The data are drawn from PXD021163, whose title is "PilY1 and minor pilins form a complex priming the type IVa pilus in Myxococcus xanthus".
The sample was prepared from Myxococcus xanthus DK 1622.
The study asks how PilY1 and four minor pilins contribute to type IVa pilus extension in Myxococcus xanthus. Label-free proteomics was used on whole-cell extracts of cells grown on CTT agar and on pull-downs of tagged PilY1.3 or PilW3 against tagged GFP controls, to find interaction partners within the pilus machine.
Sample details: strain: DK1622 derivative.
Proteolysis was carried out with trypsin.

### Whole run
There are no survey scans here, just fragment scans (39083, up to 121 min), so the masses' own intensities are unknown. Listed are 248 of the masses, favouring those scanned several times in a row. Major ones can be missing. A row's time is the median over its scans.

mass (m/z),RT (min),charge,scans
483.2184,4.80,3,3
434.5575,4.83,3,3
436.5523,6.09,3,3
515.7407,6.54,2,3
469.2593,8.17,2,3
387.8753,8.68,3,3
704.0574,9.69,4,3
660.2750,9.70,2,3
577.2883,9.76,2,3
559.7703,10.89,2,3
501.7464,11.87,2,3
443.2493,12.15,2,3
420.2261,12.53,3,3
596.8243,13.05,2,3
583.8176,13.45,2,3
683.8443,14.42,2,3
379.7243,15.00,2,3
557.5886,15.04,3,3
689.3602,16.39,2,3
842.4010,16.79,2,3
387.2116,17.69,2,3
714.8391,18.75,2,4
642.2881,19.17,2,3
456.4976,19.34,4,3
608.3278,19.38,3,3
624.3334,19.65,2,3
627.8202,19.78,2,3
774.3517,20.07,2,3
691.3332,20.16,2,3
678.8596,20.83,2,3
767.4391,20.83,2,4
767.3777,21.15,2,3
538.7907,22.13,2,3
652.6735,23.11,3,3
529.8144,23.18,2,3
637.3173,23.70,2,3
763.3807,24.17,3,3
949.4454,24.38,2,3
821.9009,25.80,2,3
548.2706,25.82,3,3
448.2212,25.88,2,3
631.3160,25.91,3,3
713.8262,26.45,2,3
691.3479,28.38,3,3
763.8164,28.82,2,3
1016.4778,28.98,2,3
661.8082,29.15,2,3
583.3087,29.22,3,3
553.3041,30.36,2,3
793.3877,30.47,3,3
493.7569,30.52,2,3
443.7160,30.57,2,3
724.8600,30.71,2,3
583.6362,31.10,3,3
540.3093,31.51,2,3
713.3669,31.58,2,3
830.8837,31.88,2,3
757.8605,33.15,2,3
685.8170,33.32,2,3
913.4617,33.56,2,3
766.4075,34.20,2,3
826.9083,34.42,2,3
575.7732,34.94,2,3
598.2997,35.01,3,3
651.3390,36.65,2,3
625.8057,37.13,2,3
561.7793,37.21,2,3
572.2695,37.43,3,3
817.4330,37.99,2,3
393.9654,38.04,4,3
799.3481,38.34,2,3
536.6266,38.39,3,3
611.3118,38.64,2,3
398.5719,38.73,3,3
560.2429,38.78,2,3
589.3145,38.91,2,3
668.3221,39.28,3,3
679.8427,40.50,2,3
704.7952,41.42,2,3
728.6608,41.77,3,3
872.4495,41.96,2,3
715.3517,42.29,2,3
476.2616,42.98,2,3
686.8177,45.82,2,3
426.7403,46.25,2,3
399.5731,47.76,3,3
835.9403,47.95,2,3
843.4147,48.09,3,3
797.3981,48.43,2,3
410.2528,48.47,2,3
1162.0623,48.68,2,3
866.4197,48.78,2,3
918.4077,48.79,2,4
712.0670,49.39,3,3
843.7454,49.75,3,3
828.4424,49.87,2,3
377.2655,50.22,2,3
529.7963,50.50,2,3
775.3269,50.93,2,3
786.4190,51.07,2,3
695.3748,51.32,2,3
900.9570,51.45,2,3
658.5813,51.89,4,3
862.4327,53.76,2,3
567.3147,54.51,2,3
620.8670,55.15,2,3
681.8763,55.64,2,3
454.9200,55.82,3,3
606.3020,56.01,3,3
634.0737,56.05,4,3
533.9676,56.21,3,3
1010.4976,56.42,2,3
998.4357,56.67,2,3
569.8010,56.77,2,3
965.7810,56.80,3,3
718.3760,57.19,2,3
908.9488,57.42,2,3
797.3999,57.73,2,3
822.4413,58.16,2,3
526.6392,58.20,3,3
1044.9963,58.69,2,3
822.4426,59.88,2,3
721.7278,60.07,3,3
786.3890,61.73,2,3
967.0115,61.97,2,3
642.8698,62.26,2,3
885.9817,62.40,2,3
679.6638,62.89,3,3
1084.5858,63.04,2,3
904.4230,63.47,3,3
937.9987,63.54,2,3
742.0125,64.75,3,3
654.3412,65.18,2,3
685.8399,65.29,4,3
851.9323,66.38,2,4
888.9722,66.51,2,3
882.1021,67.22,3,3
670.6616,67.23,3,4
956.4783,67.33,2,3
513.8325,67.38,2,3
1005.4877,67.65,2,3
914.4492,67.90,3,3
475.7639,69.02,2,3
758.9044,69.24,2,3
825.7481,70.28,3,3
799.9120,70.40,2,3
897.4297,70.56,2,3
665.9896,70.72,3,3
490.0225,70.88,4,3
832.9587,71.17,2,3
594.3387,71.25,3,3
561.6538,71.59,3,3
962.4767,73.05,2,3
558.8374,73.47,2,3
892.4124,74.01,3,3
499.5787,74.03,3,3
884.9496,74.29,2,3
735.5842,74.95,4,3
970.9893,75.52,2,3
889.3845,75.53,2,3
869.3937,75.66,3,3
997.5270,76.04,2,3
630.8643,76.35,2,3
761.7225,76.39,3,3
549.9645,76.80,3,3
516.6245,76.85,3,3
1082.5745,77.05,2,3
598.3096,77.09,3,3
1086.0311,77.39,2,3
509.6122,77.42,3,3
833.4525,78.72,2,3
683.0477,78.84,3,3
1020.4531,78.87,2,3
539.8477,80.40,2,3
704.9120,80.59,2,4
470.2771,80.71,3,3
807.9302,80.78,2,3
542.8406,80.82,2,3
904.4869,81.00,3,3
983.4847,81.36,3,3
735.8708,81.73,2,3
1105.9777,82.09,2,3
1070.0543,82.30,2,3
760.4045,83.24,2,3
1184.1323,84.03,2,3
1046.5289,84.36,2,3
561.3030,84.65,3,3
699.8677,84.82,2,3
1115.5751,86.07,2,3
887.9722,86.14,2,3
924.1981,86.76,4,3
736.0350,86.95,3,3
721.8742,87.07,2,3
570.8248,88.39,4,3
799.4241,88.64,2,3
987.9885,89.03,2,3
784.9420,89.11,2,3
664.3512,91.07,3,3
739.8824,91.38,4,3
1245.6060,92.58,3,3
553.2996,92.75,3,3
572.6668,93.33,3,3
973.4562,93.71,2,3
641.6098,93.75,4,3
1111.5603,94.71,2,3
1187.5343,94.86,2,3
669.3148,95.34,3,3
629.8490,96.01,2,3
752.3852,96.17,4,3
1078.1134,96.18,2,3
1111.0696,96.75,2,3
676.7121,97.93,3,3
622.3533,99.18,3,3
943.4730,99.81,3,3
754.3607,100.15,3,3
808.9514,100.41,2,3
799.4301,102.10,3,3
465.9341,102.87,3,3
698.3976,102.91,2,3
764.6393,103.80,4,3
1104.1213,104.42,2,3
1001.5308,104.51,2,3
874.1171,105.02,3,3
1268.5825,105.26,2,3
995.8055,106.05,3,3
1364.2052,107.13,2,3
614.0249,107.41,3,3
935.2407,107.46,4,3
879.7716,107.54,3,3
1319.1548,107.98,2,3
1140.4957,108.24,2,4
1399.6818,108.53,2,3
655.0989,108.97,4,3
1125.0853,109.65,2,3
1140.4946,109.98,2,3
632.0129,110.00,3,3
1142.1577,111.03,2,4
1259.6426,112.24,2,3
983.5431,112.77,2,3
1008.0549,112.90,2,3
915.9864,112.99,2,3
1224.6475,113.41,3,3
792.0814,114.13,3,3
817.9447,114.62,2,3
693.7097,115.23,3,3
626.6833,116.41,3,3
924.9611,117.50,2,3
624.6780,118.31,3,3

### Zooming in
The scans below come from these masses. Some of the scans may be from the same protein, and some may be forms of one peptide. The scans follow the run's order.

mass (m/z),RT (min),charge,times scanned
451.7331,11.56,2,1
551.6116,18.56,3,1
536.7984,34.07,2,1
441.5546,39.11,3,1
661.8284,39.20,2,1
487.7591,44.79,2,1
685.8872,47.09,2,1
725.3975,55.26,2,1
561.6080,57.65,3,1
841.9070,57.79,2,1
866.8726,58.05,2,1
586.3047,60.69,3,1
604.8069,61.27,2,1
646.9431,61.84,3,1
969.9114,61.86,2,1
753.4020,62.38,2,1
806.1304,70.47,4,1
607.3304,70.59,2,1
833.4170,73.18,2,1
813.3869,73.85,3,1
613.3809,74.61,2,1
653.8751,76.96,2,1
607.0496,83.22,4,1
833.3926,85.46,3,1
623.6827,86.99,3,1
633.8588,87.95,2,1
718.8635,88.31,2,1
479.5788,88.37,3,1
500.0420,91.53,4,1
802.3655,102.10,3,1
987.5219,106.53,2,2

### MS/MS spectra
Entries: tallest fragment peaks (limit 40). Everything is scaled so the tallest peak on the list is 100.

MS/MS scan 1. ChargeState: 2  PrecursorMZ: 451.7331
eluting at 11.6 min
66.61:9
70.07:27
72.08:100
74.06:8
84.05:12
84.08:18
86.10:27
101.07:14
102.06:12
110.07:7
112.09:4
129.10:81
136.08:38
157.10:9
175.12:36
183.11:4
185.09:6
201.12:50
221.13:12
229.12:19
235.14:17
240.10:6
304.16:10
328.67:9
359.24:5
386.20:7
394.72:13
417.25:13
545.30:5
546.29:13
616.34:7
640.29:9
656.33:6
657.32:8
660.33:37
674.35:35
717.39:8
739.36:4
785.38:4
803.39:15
Ion assignments: y1 at 175.12, y2 at 304.16, y3 at 417.25, y4 at 546.29, y5 at 674.35, y6 at 803.39, b2 at 229.12, y5-H2O at 656.33, y5-NH3 at 657.32, y5-H2O++ at 328.67, y6-H2O at 785.38, a2 at 201.12, imm V at 72.08, imm E-H2O at 84.05, imm L/I at 86.10, imm Q at 101.07, imm E at 102.06, imm R-NH3 at 112.09
Best match: VEQELER
Estimated probability: 99%

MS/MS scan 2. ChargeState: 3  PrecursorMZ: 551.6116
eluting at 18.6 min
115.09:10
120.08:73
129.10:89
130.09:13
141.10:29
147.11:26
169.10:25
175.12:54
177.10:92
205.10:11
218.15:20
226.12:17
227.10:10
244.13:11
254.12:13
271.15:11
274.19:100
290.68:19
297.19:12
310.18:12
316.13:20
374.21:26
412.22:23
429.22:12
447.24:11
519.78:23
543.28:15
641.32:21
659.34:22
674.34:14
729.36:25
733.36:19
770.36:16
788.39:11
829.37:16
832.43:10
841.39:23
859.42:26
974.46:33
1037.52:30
Ion assignments: y1 at 147.11, y2 at 310.18, y3 at 447.24, y5 at 641.32, y6 at 770.36, y7 at 841.39, y9 at 1037.52, b2 at 205.10, y1-H2O at 129.10, y1-NH3 at 130.09, a2 at 177.10, int(PAK) at 297.19, int(PAKD) at 412.22, imm F at 120.08
Best match: GFPAKDPVAEGHHYK
Estimated probability: 99%

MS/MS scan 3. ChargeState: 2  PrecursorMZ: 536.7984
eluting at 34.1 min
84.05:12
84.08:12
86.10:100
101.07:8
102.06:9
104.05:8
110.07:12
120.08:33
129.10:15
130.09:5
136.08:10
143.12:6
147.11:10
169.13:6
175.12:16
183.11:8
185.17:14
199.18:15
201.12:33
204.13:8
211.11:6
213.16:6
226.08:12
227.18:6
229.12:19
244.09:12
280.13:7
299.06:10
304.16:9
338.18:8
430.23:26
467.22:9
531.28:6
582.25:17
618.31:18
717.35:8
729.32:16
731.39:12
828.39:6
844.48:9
Ion assignments: y1 at 147.11, y2 at 204.13, y4 at 430.23, y5 at 531.28, y6 at 618.31, y7 at 731.39, y8 at 844.48, b2 at 229.12, y1-H2O at 129.10, y1-NH3 at 130.09, b2-H2O at 211.11, a1 at 102.06, a2 at 201.12, int(VL-CO) at 185.17, int(LL-CO) at 199.18, int(VL) at 213.16, int(LL) at 227.18, imm E-H2O at 84.05, imm K-NH3 at 84.08, imm L/I at 86.10
Best match: EVLLSTPEGK
Estimated probability: 99%

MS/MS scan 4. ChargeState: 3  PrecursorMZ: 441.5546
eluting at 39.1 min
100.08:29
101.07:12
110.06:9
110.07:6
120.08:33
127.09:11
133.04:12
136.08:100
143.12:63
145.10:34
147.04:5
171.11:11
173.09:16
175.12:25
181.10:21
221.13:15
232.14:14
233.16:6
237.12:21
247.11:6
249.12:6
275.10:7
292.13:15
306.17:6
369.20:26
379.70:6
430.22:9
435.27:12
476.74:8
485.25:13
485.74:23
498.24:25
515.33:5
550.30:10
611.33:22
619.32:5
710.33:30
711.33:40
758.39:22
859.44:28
Ion assignments: y1 at 175.12, y2 at 232.14, y3 at 369.20, y4 at 498.24, y5 at 611.33, y5++ at 306.17, y6 at 758.39, y6++ at 379.70, y7 at 859.44, y7++ at 430.22, b2 at 173.09, y8-H2O++ at 485.25, y8-NH3++ at 485.74, a2 at 145.10, int(TF-CO) at 221.13, int(TF) at 249.12, int(YQ) at 292.13, imm Q at 101.07, imm H at 110.07, imm F at 120.08, imm Y at 136.08
Best match: ATYQTFLEHGR
Estimated probability: 99%

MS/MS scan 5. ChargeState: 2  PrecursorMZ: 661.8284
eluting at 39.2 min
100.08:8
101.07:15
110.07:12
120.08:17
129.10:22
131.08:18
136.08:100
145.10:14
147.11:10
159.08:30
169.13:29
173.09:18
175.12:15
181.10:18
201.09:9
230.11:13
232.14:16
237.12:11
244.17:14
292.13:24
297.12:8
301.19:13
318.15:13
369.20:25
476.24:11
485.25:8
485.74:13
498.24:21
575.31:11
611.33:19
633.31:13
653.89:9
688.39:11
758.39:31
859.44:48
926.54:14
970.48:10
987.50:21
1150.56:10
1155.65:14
The same neutral mass as scan 4, at another charge and at about the same time. Shared peaks include scan 4's b2, y1, y2, y3, y4, y5, y6 and y7.
Ion assignments: y1 at 175.12, y2 at 232.14, y3 at 369.20, y4 at 498.24, y5 at 611.33, y6 at 758.39, y7 at 859.44, y8 at 987.50, y9 at 1150.56, b2 at 173.09, y8-NH3 at 970.48, y8-H2O++ at 485.25, y8-NH3++ at 485.74, b3-H2O at 318.15, a2 at 145.10, int(QT) at 230.11, int(YQ) at 292.13, imm Q at 101.07, imm H at 110.07, imm F at 120.08, imm Y at 136.08
Best match: ATYQTFLEHGR
Estimated probability: 99%

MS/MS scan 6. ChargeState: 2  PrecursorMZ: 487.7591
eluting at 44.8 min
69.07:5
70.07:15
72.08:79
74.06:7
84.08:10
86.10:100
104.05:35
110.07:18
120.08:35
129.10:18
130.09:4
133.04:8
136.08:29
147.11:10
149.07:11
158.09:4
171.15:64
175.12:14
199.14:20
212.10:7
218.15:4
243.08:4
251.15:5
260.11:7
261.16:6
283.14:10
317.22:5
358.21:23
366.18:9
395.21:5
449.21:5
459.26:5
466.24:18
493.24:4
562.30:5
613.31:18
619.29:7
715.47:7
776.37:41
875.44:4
Ion assignments: y1 at 175.12, y3 at 395.21, y4 at 466.24, y5 at 613.31, y6 at 776.37, y7 at 875.44, b2 at 199.14, y1-NH3 at 158.09, y4-NH3 at 449.21, a2 at 171.15, imm V at 72.08, imm F at 120.08, imm Y at 136.08
Best match: VVYFAGYR
Estimated probability: 99%
Looks chimeric with: VEHLTFIC(cam)TPNK [z=3] - y1 at 147.11, y2 at 261.16, y3 at 358.21, b3 at 366.18, y4 at 459.26, y5 at 619.29

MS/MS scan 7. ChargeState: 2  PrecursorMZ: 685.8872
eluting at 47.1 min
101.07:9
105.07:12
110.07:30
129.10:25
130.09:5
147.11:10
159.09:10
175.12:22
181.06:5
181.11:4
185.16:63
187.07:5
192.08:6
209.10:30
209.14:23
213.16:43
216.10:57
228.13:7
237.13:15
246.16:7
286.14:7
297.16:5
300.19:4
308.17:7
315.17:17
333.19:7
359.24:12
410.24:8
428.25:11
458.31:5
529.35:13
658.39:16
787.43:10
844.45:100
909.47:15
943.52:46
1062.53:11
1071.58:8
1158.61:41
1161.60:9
Ion assignments: y1 at 175.12, y2 at 246.16, y3 at 359.24, y4 at 458.31, y5 at 529.35, y6 at 658.39, y7 at 787.43, y8 at 844.45, y9 at 943.52, y10 at 1071.58, y11 at 1158.61, b2 at 213.16, b3 at 300.19, b4 at 428.25, b4-H2O at 410.24, a2 at 185.16, int(GE) at 187.07, int(SQ) at 216.10, int(QV) at 228.13, int(VGE) at 286.14, int(VSQ-H2O) at 297.16, int(VSQ) at 315.17, imm Q at 101.07
Best match: LVSQVGEEAVLAR
Estimated probability: 99%

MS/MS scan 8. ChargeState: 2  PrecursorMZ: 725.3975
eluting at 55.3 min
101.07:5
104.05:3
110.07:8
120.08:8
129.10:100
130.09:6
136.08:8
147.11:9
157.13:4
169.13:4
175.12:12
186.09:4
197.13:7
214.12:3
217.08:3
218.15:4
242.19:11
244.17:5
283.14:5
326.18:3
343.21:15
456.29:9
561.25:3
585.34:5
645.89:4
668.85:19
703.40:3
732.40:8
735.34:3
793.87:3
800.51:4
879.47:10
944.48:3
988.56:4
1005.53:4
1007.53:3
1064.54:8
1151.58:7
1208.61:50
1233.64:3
Ion assignments: y1 at 175.12, y3 at 343.21, y4 at 456.29, y5 at 585.34, y6 at 732.40, y7 at 879.47, y8 at 1007.53, y9 at 1064.54, y10 at 1151.58, y11 at 1208.61, y12++ at 668.85, b2 at 242.19, y3-NH3 at 326.18, int(GQ) at 186.09, imm Q at 101.07, imm F at 120.08
Best match: LKGSGQFFELPAR
Estimated probability: 99%

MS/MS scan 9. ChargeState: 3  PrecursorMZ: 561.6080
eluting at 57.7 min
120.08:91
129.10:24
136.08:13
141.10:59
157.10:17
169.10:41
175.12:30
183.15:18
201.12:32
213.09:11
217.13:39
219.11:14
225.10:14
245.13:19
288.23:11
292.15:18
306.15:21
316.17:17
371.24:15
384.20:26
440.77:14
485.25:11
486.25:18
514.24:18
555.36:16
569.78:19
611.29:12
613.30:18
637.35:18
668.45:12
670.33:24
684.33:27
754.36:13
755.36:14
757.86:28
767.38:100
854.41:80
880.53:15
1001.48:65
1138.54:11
Ion assignments: y1 at 175.12, y3 at 485.25, y5 at 670.33, y6 at 767.38, y6++ at 384.20, y7 at 854.41, y8 at 1001.48, y9 at 1138.54, y9++ at 569.78, y12++ at 684.33, y13++ at 757.86, b2 at 169.10, b3 at 316.17, a2 at 141.10, int(PF-CO) at 217.13, int(FA) at 219.11, int(SH) at 225.10, int(PF) at 245.13, int(PFAASH) at 611.29, imm F at 120.08, imm Y at 136.08
Best match: APFAASHFSPGQFYR
Estimated probability: 99%

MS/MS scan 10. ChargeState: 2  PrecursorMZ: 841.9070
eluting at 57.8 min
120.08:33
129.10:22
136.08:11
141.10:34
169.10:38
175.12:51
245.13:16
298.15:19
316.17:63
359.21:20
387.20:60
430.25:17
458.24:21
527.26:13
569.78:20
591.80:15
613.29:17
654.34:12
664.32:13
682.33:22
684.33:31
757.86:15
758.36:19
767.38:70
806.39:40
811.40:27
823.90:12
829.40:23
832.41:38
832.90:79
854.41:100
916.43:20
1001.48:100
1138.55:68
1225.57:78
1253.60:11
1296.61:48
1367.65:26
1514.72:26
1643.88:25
The same neutral mass as scan 9, at another charge and at about the same time. Shared peaks include that scan's y1, y6, y7, y8, y9, y9++, y12++ and y13++.
Ion assignments: y1 at 175.12, y6 at 767.38, y7 at 854.41, y8 at 1001.48, y9 at 1138.55, y9++ at 569.78, y10 at 1225.57, y10++ at 613.29, y11 at 1296.61, y12 at 1367.65, y12++ at 684.33, y13 at 1514.72, y13++ at 757.86, y14++ at 806.39, b2 at 169.10, b3 at 316.17, b4 at 387.20, b5 at 458.24, b7 at 682.33, b8 at 829.40, b9 at 916.43, b3-H2O at 298.15, b6-H2O at 527.26, b7-H2O at 664.32, b8-H2O at 811.40, a2 at 141.10, a4 at 359.21, a5 at 430.25, a7 at 654.34, parent-H2O++ at 832.90, int(PF) at 245.13, imm F at 120.08, imm Y at 136.08, y13++ isotope at 758.36
Best match: APFAASHFSPGQFYR
Estimated probability: 99%

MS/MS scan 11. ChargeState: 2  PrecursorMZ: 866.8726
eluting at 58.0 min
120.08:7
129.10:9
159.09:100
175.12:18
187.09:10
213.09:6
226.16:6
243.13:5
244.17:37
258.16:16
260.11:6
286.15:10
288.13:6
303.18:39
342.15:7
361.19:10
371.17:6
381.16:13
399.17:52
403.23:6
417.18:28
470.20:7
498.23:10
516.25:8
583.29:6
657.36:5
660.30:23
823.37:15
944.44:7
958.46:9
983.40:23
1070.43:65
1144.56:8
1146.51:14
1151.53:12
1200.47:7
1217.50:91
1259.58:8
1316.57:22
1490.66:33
Ion assignments: y1 at 175.12, y2 at 303.18, y5 at 660.30, y6 at 823.37, y7 at 983.40, y8 at 1070.43, y9 at 1217.50, y10 at 1316.57, b3 at 417.18, b4 at 516.25, y2-NH3 at 286.15, y9-NH3 at 1200.47, b2-H2O at 213.09, b3-H2O at 399.17, b4-H2O at 498.23, int(TW) at 288.13, imm F at 120.08, imm W at 159.09
Best match: ETWVFSC(cam)YNQDQR
Estimated probability: 99%

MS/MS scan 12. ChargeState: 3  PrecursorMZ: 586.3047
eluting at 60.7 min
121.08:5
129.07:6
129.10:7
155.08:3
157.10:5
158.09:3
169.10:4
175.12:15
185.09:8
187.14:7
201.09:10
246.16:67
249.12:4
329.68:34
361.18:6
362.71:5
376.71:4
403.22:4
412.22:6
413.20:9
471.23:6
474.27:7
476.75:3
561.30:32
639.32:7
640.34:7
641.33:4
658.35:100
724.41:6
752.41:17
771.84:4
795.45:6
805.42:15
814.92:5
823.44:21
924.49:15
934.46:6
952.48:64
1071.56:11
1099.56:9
Ion assignments: y1 at 175.12, y2 at 246.16, y3 at 361.18, y4 at 474.27, y5 at 561.30, y6 at 658.35, y6++ at 329.68, y7 at 805.42, y7++ at 403.22, y8 at 934.46, y15++ at 814.92, b2 at 129.07, b5 at 471.23, b7 at 639.32, b8 at 752.41, b8++ at 376.71, b9 at 823.44, b9++ at 412.22, b10 at 952.48, b10++ at 476.75, b11 at 1099.56, y1-NH3 at 158.09, y6-H2O at 640.34, y6-NH3 at 641.33, a8 at 724.41, a9 at 795.45, a10 at 924.49, a11 at 1071.56, int(PS-CO) at 157.10, int(PA) at 169.10, int(PS) at 185.09, int(AE) at 201.09, int(PSLD) at 413.20
Best match: GAADRPALAEFPSLDAR
Estimated probability: 99%

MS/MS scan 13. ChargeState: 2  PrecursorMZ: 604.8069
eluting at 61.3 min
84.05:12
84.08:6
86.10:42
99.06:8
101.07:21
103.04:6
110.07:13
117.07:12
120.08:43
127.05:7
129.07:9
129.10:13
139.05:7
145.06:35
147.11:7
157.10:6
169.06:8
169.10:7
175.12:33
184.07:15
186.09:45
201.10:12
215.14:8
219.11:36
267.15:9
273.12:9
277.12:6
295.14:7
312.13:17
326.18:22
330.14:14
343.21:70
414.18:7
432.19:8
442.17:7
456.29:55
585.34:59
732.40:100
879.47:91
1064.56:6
Compared with scan 8, this peptide measures about 241.18 Da lighter. Recurring here: that scan's y1, y3, y4, y5, y6, y7 and y9.
Ion assignments: y1 at 175.12, y3 at 343.21, y4 at 456.29, y5 at 585.34, y6 at 732.40, y7 at 879.47, y9 at 1064.56, b2 at 145.06, b4 at 330.14, y3-NH3 at 326.18, b2-H2O at 127.05, b3-H2O at 184.07, b4-H2O at 312.13, a2 at 117.07, int(PA) at 169.10, int(GQ) at 186.09, int(SGQ) at 273.12, int(FE) at 277.12, imm E-H2O at 84.05, imm L/I at 86.10, imm Q at 101.07, imm F at 120.08
Best match: GSGQFFELPAR
Estimated probability: 99%

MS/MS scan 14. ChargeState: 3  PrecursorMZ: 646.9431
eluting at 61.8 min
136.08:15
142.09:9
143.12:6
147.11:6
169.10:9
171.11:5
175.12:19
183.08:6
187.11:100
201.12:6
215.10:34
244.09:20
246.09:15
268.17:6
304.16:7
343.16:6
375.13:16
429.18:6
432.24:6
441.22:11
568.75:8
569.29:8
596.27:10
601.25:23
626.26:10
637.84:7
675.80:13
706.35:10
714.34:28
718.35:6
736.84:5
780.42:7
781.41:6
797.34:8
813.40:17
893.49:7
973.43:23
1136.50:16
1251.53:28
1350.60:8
Ion assignments: y1 at 175.12, y2 at 304.16, y3 at 441.22, y4 at 601.25, y5 at 714.34, y6 at 813.40, y7 at 973.43, y8 at 1136.50, y8++ at 568.75, y9 at 1251.53, y9++ at 626.26, y10 at 1350.60, y10++ at 675.80, y12++ at 797.34, b2 at 215.10, a2 at 187.11, int(NE) at 244.09, int(MN) at 246.09, int(NEV) at 343.16, int(MNE) at 375.13, imm Y at 136.08
Best match: DVMNEVDYC(cam)VLC(cam)HER
Estimated probability: 99%

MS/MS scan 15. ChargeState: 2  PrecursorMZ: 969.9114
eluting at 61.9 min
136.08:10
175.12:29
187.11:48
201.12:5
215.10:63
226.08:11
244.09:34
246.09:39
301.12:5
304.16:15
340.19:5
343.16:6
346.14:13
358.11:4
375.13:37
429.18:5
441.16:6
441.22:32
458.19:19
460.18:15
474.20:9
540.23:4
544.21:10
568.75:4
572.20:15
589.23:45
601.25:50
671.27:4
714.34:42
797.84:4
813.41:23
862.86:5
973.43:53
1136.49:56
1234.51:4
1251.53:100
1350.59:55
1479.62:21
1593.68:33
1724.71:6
Same neutral mass as scan 14, at another charge and at about the same time. Recurring here: scan 14's y4, y5, y6, y7, y8, y8++, y9 and y10.
Ion assignments: y1 at 175.12, y2 at 304.16, y3 at 441.22, y4 at 601.25, y5 at 714.34, y6 at 813.41, y7 at 973.43, y8 at 1136.49, y8++ at 568.75, y9 at 1251.53, y10 at 1350.59, y11 at 1479.62, y12 at 1593.68, y13 at 1724.71, y13++ at 862.86, b2 at 215.10, b3 at 346.14, b4 at 460.18, b5 at 589.23, y9-NH3 at 1234.51, b5-NH3 at 572.20, b6-NH3 at 671.27, a2 at 187.11, int(NE-H2O) at 226.08, int(NE) at 244.09, int(MN) at 246.09, int(NEV) at 343.16, int(MNE) at 375.13, int(NEVD) at 458.19, int(VMNE) at 474.20, imm Y at 136.08
Best match: DVMNEVDYC(cam)VLC(cam)HER
Estimated probability: 99%

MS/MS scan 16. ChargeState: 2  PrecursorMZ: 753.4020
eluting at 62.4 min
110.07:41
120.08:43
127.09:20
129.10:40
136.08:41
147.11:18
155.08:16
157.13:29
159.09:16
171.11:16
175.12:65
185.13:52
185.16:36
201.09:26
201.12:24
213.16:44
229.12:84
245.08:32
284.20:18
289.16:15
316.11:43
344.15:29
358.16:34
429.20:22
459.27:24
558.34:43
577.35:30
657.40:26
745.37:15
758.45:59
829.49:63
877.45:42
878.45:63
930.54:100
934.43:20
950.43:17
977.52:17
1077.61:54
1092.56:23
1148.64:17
Ion assignments: y1 at 175.12, y2 at 289.16, y4 at 459.27, y5 at 558.34, y6 at 657.40, y7 at 758.45, y8 at 829.49, y9 at 930.54, y10 at 1077.61, y11 at 1148.64, b2 at 229.12, b3 at 358.16, b4 at 429.20, a2 at 201.12, int(VA) at 171.11, int(EA) at 201.09, int(DE) at 245.08, int(DEA) at 316.11, imm F at 120.08
Best match: LDEAFTATVVAVNR
Estimated probability: 99%

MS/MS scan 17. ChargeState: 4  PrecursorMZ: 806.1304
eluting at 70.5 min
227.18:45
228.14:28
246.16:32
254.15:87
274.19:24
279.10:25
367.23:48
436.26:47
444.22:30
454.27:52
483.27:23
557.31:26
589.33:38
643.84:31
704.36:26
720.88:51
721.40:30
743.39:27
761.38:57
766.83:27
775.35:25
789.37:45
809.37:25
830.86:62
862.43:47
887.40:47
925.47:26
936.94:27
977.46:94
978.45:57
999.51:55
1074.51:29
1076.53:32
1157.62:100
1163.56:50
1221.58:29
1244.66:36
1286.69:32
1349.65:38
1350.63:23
Ion assignments: y2 at 246.16, y5 at 589.33, y6 at 704.36, y7 at 761.38, y8 at 862.43, y9 at 977.46, y10 at 1076.53, y11 at 1163.56, y12 at 1349.65, b14++ at 766.83, b15++ at 830.86, b16++ at 887.40, b17++ at 936.94, parent+++ at 1074.51
Best match: SDSFKHDEIEAGTDQIVWSVDTGDTIEAR
Estimated probability: 90%

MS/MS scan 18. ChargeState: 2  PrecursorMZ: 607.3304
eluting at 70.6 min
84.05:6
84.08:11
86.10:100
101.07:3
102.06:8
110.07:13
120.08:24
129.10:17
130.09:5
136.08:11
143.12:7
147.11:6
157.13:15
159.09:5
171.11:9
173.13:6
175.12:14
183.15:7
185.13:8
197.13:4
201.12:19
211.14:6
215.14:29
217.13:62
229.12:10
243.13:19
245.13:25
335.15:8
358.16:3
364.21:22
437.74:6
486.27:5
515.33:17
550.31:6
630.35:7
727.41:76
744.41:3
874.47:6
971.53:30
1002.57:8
Ion assignments: y1 at 175.12, y5 at 515.33, y6 at 630.35, y7 at 727.41, y7++ at 364.21, y8 at 874.47, y8++ at 437.74, y9 at 971.53, y9++ at 486.27, b2 at 243.13, a2 at 215.14, int(AL-CO) at 157.13, int(AL) at 185.13, int(PF-CO) at 217.13, int(PF) at 245.13, imm E-H2O at 84.05, imm L/I at 86.10, imm E at 102.06, imm F at 120.08
Best match: IEPFPDALVGR
Estimated probability: 99%

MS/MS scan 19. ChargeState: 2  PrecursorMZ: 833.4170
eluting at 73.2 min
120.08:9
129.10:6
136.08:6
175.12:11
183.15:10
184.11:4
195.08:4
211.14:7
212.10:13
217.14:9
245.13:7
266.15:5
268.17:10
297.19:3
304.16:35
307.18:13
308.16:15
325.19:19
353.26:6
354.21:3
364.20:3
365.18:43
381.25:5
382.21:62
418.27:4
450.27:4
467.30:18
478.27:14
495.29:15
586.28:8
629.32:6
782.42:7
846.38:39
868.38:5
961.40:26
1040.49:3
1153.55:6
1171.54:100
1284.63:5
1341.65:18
Ion assignments: y1 at 175.12, y2 at 304.16, y5 at 629.32, y7 at 846.38, y8 at 961.40, y10 at 1171.54, y10++ at 586.28, y11 at 1284.63, y12 at 1341.65, b2 at 212.10, b3 at 325.19, b4 at 382.21, b5 at 495.29, b2-NH3 at 195.08, b3-H2O at 307.18, b3-NH3 at 308.16, b4-H2O at 364.20, b4-NH3 at 365.18, b5-NH3 at 478.27, a2 at 184.11, a3 at 297.19, a4 at 354.21, a5 at 467.30, int(PL-CO) at 183.15, int(PL) at 211.14, int(PLG) at 268.17, int(PLGI) at 381.25
Best match: NPLGIPLN(deam)GC(cam)PLDER
Estimated probability: 99%

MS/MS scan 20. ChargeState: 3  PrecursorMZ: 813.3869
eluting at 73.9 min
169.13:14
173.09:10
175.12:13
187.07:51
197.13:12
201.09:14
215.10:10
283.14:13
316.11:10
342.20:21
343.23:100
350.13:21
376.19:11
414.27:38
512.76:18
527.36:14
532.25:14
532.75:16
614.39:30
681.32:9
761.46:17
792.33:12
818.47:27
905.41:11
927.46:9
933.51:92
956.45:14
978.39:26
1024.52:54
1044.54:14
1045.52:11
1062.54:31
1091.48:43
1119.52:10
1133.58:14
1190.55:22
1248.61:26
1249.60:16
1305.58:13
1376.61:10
Ion assignments: y3 at 343.23, y4 at 414.27, y5 at 527.36, y6 at 614.39, y7 at 761.46, y8 at 818.47, y9 at 933.51, y10 at 1062.54, y11 at 1133.58, y12 at 1248.61, b2 at 187.07, b3 at 350.13, b8 at 978.39, b9 at 1091.48, b10 at 1190.55, b11 at 1305.58, b12 at 1376.61, y10-H2O at 1044.54, y10-NH3 at 1045.52, int(PV-CO) at 169.13, int(AE-CO) at 173.09, int(PV) at 197.13, int(AE) at 201.09, int(VD) at 215.10, int(DAE) at 316.11, int(ELV) at 342.20
Best match: GEYFQSHELVDAEDGFSLAPVK
Estimated probability: 99%

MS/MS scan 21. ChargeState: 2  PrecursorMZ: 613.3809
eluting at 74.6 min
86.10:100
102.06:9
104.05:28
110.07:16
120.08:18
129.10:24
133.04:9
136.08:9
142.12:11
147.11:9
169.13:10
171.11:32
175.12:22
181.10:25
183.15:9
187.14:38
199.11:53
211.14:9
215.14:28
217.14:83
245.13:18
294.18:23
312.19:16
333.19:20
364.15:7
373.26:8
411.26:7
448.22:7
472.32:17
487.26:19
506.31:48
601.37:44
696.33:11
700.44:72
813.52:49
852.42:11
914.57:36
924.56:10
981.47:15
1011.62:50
Ion assignments: y1 at 175.12, y3 at 373.26, y4 at 472.32, y5 at 601.37, y6 at 700.44, y7 at 813.52, y8 at 914.57, y9 at 1011.62, y9++ at 506.31, b2 at 215.14, b3 at 312.19, b3-H2O at 294.18, a2 at 187.14, int(TP-CO) at 171.11, int(TP-H2O) at 181.10, int(TP) at 199.11, int(PTIV) at 411.26, imm L/I at 86.10, imm E at 102.06
Best match: LTPTIVEVVVR
Estimated probability: 99%

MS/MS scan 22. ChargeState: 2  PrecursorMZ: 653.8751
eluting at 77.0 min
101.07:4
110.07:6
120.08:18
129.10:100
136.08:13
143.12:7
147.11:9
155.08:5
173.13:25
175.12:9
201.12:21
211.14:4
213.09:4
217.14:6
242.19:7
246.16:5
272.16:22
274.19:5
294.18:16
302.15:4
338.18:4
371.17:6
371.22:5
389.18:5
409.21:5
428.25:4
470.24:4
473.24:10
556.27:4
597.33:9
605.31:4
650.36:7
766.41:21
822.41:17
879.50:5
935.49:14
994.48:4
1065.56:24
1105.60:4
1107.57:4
Ion assignments: y1 at 147.11, y2 at 294.18, y3 at 409.21, y4 at 556.27, y6 at 766.41, y7 at 879.50, y9 at 1065.56, y10++ at 597.33, b2 at 242.19, b4 at 428.25, y1-H2O at 129.10, int(PLFD) at 473.24, imm F at 120.08
Best match: LKGELPLFDFK
Estimated probability: 99%

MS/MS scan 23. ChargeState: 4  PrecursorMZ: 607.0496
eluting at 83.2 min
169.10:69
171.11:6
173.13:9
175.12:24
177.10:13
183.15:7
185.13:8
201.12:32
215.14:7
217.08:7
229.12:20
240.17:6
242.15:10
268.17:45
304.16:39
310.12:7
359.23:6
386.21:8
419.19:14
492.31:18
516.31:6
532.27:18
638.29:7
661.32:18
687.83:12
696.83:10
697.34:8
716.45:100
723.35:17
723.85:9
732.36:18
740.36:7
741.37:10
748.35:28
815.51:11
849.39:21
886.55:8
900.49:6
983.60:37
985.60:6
Ion assignments: y1 at 175.12, y2 at 304.16, y3 at 419.19, y4 at 532.27, y5 at 661.32, y6 at 748.35, y7 at 849.39, b3 at 310.12, b6 at 638.29, b12++ at 696.83, b13++ at 732.36, b12-H2O++ at 687.83, b13-H2O++ at 723.35, b13-NH3++ at 723.85
Best match: N(deam)GHSLQPIRDWSALTSELDER
Estimated probability: 95%

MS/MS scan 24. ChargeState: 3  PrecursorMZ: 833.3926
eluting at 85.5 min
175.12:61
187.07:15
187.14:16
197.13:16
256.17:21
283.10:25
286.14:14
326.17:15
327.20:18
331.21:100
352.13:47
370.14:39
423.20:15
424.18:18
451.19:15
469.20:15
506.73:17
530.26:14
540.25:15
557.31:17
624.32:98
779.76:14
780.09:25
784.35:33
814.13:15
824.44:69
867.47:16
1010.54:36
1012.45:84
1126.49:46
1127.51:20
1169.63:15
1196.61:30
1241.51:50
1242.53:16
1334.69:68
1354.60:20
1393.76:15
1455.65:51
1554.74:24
Ion assignments: y1 at 175.12, y6 at 624.32, y7 at 784.35, y9 at 1012.45, y9++ at 506.73, y10 at 1126.49, y11 at 1241.51, y12 at 1354.60, y13 at 1455.65, b2 at 187.07, b3-H2O at 283.10, b4-H2O at 370.14, b5-H2O at 469.20, b6-H2O at 540.25, int(AAL) at 256.17, int(AALA) at 327.20
Best match: EGNSVAALAMVTLDNPMC(cam)PGTGHR
Estimated probability: 90%

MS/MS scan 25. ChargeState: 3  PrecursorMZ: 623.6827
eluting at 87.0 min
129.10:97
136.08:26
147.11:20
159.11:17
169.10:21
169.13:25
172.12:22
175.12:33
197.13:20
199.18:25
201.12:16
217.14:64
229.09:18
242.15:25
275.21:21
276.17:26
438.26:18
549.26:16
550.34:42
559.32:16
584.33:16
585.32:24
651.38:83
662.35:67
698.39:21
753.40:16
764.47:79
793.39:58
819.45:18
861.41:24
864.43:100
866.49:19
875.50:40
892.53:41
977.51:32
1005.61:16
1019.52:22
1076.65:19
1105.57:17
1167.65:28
Ion assignments: y1 at 147.11, y2 at 275.21, y5 at 550.34, y6 at 651.38, y7 at 764.47, y8 at 892.53, y9 at 1005.61, y10 at 1076.65, b5 at 549.26, b6 at 662.35, b7 at 793.39, b8 at 864.43, b9 at 977.51, b10 at 1105.57, y1-H2O at 129.10, y8-NH3 at 875.50, y8-NH3++ at 438.26, int(LQ) at 242.15, int(FK) at 276.17
Best match: KASDFLMALQLTGAFKK
Estimated probability: 99%

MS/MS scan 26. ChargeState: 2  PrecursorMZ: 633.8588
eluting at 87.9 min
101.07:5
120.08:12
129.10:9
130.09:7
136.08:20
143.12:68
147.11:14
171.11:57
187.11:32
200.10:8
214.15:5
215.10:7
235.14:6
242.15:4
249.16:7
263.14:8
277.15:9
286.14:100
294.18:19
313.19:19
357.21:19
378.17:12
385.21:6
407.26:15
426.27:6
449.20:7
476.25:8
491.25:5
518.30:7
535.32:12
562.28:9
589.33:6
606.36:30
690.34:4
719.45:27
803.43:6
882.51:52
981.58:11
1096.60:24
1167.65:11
Ion assignments: y1 at 147.11, y2 at 294.18, y3 at 407.26, y4 at 535.32, y5 at 606.36, y6 at 719.45, y7 at 882.51, y8 at 981.58, y9 at 1096.60, y10 at 1167.65, b2 at 171.11, b3 at 286.14, b4 at 385.21, y1-H2O at 129.10, y1-NH3 at 130.09, y2-NH3 at 277.15, y4-NH3 at 518.30, y5-NH3 at 589.33, a2 at 143.12, a4 at 357.21, int(DV-CO) at 187.11, int(AQ) at 200.10, int(QL-CO) at 214.15, int(DV) at 215.10, int(VY-CO) at 235.14, int(QL) at 242.15, int(VY) at 263.14, int(LAQ) at 313.19, int(DVY) at 378.17, int(LAQL) at 426.27, int(ADVY) at 449.20, int(YLAQ) at 476.25, int(DVYL) at 491.25, imm Q at 101.07, imm F at 120.08, imm Y at 136.08
Best match: VADVYLAQLFK
Estimated probability: 99%

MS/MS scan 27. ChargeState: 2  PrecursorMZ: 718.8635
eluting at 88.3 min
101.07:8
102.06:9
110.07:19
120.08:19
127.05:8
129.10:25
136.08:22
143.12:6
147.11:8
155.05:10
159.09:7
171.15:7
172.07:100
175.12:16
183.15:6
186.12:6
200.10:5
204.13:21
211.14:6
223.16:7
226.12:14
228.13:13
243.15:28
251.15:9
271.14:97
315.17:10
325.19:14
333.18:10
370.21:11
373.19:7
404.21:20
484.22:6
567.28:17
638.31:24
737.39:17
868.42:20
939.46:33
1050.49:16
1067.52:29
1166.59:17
Ion assignments: y1 at 147.11, y2 at 204.13, y3 at 333.18, y4 at 404.21, y5 at 567.28, y6 at 638.31, y7 at 737.39, y8 at 868.42, y9 at 939.46, y10 at 1067.52, y11 at 1166.59, b2 at 172.07, b3 at 271.14, b4 at 370.21, y1-H2O at 129.10, y2-H2O at 186.12, y3-H2O at 315.17, y10-NH3 at 1050.49, b2-NH3 at 155.05, a3 at 243.15, int(QA) at 200.10, int(VQ) at 228.13, int(AMVA) at 373.19, imm Q at 101.07, imm E at 102.06, imm Y at 136.08
Best match: GNVVQAMVAYAEGK
Estimated probability: 99%

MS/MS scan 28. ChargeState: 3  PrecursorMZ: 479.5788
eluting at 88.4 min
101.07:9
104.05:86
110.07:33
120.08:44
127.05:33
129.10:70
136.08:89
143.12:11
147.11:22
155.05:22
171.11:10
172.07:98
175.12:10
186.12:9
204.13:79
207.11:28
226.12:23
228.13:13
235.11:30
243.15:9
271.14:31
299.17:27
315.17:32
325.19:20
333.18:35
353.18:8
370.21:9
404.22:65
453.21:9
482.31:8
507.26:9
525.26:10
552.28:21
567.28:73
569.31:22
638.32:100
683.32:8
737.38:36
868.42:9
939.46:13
The same neutral mass as scan 27, in a different charge state and at about the same time. Recurring here: that scan's y2, y3, y4, y5, y6, y7, y8 and y9.
Ion assignments: y1 at 147.11, y2 at 204.13, y3 at 333.18, y4 at 404.22, y5 at 567.28, y6 at 638.32, y7 at 737.38, y8 at 868.42, y9 at 939.46, b2 at 172.07, b3 at 271.14, b4 at 370.21, b6 at 569.31, y1-H2O at 129.10, y2-H2O at 186.12, y3-H2O at 315.17, y10-H2O++ at 525.26, b2-NH3 at 155.05, b4-NH3 at 353.18, b6-NH3 at 552.28, b7-NH3 at 683.32, a3 at 243.15, int(VA-CO) at 143.12, int(VA) at 171.11, int(AY-CO) at 207.11, int(VQ) at 228.13, int(AY) at 235.11, int(VQA) at 299.17, imm Q at 101.07, imm M at 104.05, imm Y at 136.08
Best match: GNVVQAMVAYAEGK
Estimated probability: 99%

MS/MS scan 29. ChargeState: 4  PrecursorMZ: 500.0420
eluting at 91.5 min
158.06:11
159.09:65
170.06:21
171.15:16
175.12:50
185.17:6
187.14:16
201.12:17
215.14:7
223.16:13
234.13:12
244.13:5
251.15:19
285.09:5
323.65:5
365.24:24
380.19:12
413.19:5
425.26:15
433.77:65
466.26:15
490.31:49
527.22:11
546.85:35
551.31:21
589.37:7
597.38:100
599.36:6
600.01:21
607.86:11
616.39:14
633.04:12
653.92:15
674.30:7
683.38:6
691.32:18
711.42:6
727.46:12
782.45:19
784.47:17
Ion assignments: y1 at 175.12, y5 at 616.39, y6++ at 365.24, y7++ at 433.77, y8++ at 490.31, y9++ at 546.85, y10++ at 597.38, y11++ at 653.92, y12++ at 727.46, y13++ at 784.47, b5 at 691.32, y5-NH3 at 599.36, y7-NH3++ at 425.26, b3-NH3 at 413.19, b4-NH3 at 527.22, b5-NH3 at 674.30, int(LT-CO) at 187.14, int(LT) at 215.14, int(IH-CO) at 223.16, int(DK) at 244.13, int(IH) at 251.15, imm W at 159.09
Best match: WDKNFLTLIHLTLARR
Estimated probability: 99%

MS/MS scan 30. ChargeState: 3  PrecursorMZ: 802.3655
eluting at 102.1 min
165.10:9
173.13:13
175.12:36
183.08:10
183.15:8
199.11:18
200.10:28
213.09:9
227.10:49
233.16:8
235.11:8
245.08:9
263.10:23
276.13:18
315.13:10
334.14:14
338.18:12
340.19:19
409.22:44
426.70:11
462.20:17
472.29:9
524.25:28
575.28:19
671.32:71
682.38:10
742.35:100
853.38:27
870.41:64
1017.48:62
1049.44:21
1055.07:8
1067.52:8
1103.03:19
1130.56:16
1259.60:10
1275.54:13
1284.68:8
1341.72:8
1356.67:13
Ion assignments: y1 at 175.12, y2 at 338.18, y3 at 409.22, y4 at 524.25, y5 at 671.32, y6 at 742.35, y7 at 870.41, y8 at 1017.48, y9 at 1130.56, y10 at 1259.60, y11 at 1356.67, b2 at 263.10, b3 at 334.14, b4 at 462.20, b5 at 575.28, b9 at 1049.44, b11 at 1275.54, y7-NH3 at 853.38, y7-H2O++ at 426.70, a2 at 235.11, int(EP-CO) at 199.11, int(AQ) at 200.10, int(EP) at 227.10, int(ED) at 245.08, int(FQ) at 276.13, int(DAQ) at 315.13, int(PEL) at 340.19
Best match: FDAQLTEDEPELFQAFDAYR
Estimated probability: 90%

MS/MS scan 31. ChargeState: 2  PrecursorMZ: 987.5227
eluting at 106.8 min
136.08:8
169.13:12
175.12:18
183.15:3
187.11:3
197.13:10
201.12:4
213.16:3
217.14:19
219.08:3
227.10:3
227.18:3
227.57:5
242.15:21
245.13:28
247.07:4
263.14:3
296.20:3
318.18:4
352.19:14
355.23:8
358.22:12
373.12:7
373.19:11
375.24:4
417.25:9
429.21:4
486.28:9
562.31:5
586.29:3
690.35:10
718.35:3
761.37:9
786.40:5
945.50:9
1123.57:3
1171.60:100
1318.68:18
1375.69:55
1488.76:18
Ion assignments: y1 at 175.12, y3 at 417.25, y6 at 690.35, y7 at 761.37, y9 at 945.50, y11 at 1171.60, y11++ at 586.29, y12 at 1318.68, y13 at 1375.69, y14 at 1488.76, b2 at 245.13, b3 at 358.22, b4 at 486.28, a2 at 217.14, int(PE) at 227.10, int(LQ) at 242.15, int(LGF) at 318.18, int(LQL) at 355.23, int(MLQ) at 373.19
Best match: LMLQLGFPEALATGDLER
Estimated probability: 99%

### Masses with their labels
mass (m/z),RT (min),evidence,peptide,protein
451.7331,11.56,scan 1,VEQELER,FAD-binding FR-type domain-containing protein (Q1D1I7)
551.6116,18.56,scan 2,GFPAKDPVAEGHHYK,FAD-binding FR-type domain-containing protein (Q1D1I7)
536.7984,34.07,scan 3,EVLLSTPEGK,FAD-binding FR-type domain-containing protein (Q1D1I7)
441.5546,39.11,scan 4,ATYQTFLEHGR,FAD-binding FR-type domain-containing protein (Q1D1I7)
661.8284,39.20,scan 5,ATYQTFLEHGR,FAD-binding FR-type domain-containing protein (Q1D1I7)
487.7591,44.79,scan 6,VVYFAGYR,FAD-binding FR-type domain-containing protein (Q1D1I7)
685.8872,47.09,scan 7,LVSQVGEEAVLAR,FAD-binding FR-type domain-containing protein (Q1D1I7)
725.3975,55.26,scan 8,LKGSGQFFELPAR,FAD-binding FR-type domain-containing protein (Q1D1I7)
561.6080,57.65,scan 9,APFAASHFSPGQFYR,FAD-binding FR-type domain-containing protein (Q1D1I7)
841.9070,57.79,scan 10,APFAASHFSPGQFYR,FAD-binding FR-type domain-containing protein (Q1D1I7)
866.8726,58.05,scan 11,ETWVFSC(cam)YNQDQR,FAD-binding FR-type domain-containing protein (Q1D1I7)
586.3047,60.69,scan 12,GAADRPALAEFPSLDAR,FAD-binding FR-type domain-containing protein (Q1D1I7)
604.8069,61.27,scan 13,GSGQFFELPAR,FAD-binding FR-type domain-containing protein (Q1D1I7)
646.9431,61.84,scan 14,DVMNEVDYC(cam)VLC(cam)HER,FAD-binding FR-type domain-containing protein (Q1D1I7)
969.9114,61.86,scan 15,DVMNEVDYC(cam)VLC(cam)HER,FAD-binding FR-type domain-containing protein (Q1D1I7)
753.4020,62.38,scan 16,LDEAFTATVVAVNR,FAD-binding FR-type domain-containing protein (Q1D1I7)
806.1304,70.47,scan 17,SDSFKHDEIEAGTDQIVWSVDTGDTIEAR,FAD-binding FR-type domain-containing protein (Q1D1I7)
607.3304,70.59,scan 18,IEPFPDALVGR,FAD-binding FR-type domain-containing protein (Q1D1I7)
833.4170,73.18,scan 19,NPLGIPLN(deam)GC(cam)PLDER,FAD-binding FR-type domain-containing protein (Q1D1I7)
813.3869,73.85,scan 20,GEYFQSHELVDAEDGFSLAPVK,FAD-binding FR-type domain-containing protein (Q1D1I7)
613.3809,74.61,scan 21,LTPTIVEVVVR,FAD-binding FR-type domain-containing protein (Q1D1I7)
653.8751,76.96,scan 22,LKGELPLFDFK,FAD-binding FR-type domain-containing protein (Q1D1I7)
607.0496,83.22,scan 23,N(deam)GHSLQPIRDWSALTSELDER,FAD-binding FR-type domain-containing protein (Q1D1I7)
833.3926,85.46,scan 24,EGNSVAALAMVTLDNPMC(cam)PGTGHR,FAD-binding FR-type domain-containing protein (Q1D1I7)
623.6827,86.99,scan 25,KASDFLMALQLTGAFKK,FAD-binding FR-type domain-containing protein (Q1D1I7)
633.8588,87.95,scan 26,VADVYLAQLFK,FAD-binding FR-type domain-containing protein (Q1D1I7)
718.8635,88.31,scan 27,GNVVQAMVAYAEGK,FAD-binding FR-type domain-containing protein (Q1D1I7)
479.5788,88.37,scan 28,GNVVQAMVAYAEGK,FAD-binding FR-type domain-containing protein (Q1D1I7)
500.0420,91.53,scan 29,WDKNFLTLIHLTLARR,FAD-binding FR-type domain-containing protein (Q1D1I7)
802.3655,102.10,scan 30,FDAQLTEDEPELFQAFDAYR,FAD-binding FR-type domain-containing protein (Q1D1I7)
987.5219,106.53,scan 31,LMLQLGFPEALATGDLER,FAD-binding FR-type domain-containing protein (Q1D1I7)

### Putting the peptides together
- Scans 1, 2, 3, 4, 5, 6, 7, 8, 9, 10, 11, 12, 13, 14, 15, 16, 17, 18, 19, 20, 21, 22, 23, 24, 25, 26, 27, 28, 29, 30 and 31: 27 peptides of FAD-binding FR-type domain-containing protein (MXAN_5336, Q1D1I7). These scans cover residues 40-59, 92-98, 103-113, 125-141, 144-161, 201-210, 309-323, 331-345, 347-361, 371-394, 489-520, 537-552, 604-620, 666-678, 685-695, 786-798, 826-847, 930-969, 1071-1078, 1081-1109, 1118-1131, 1207-1219 and 1241-1251 of its 1259 residues.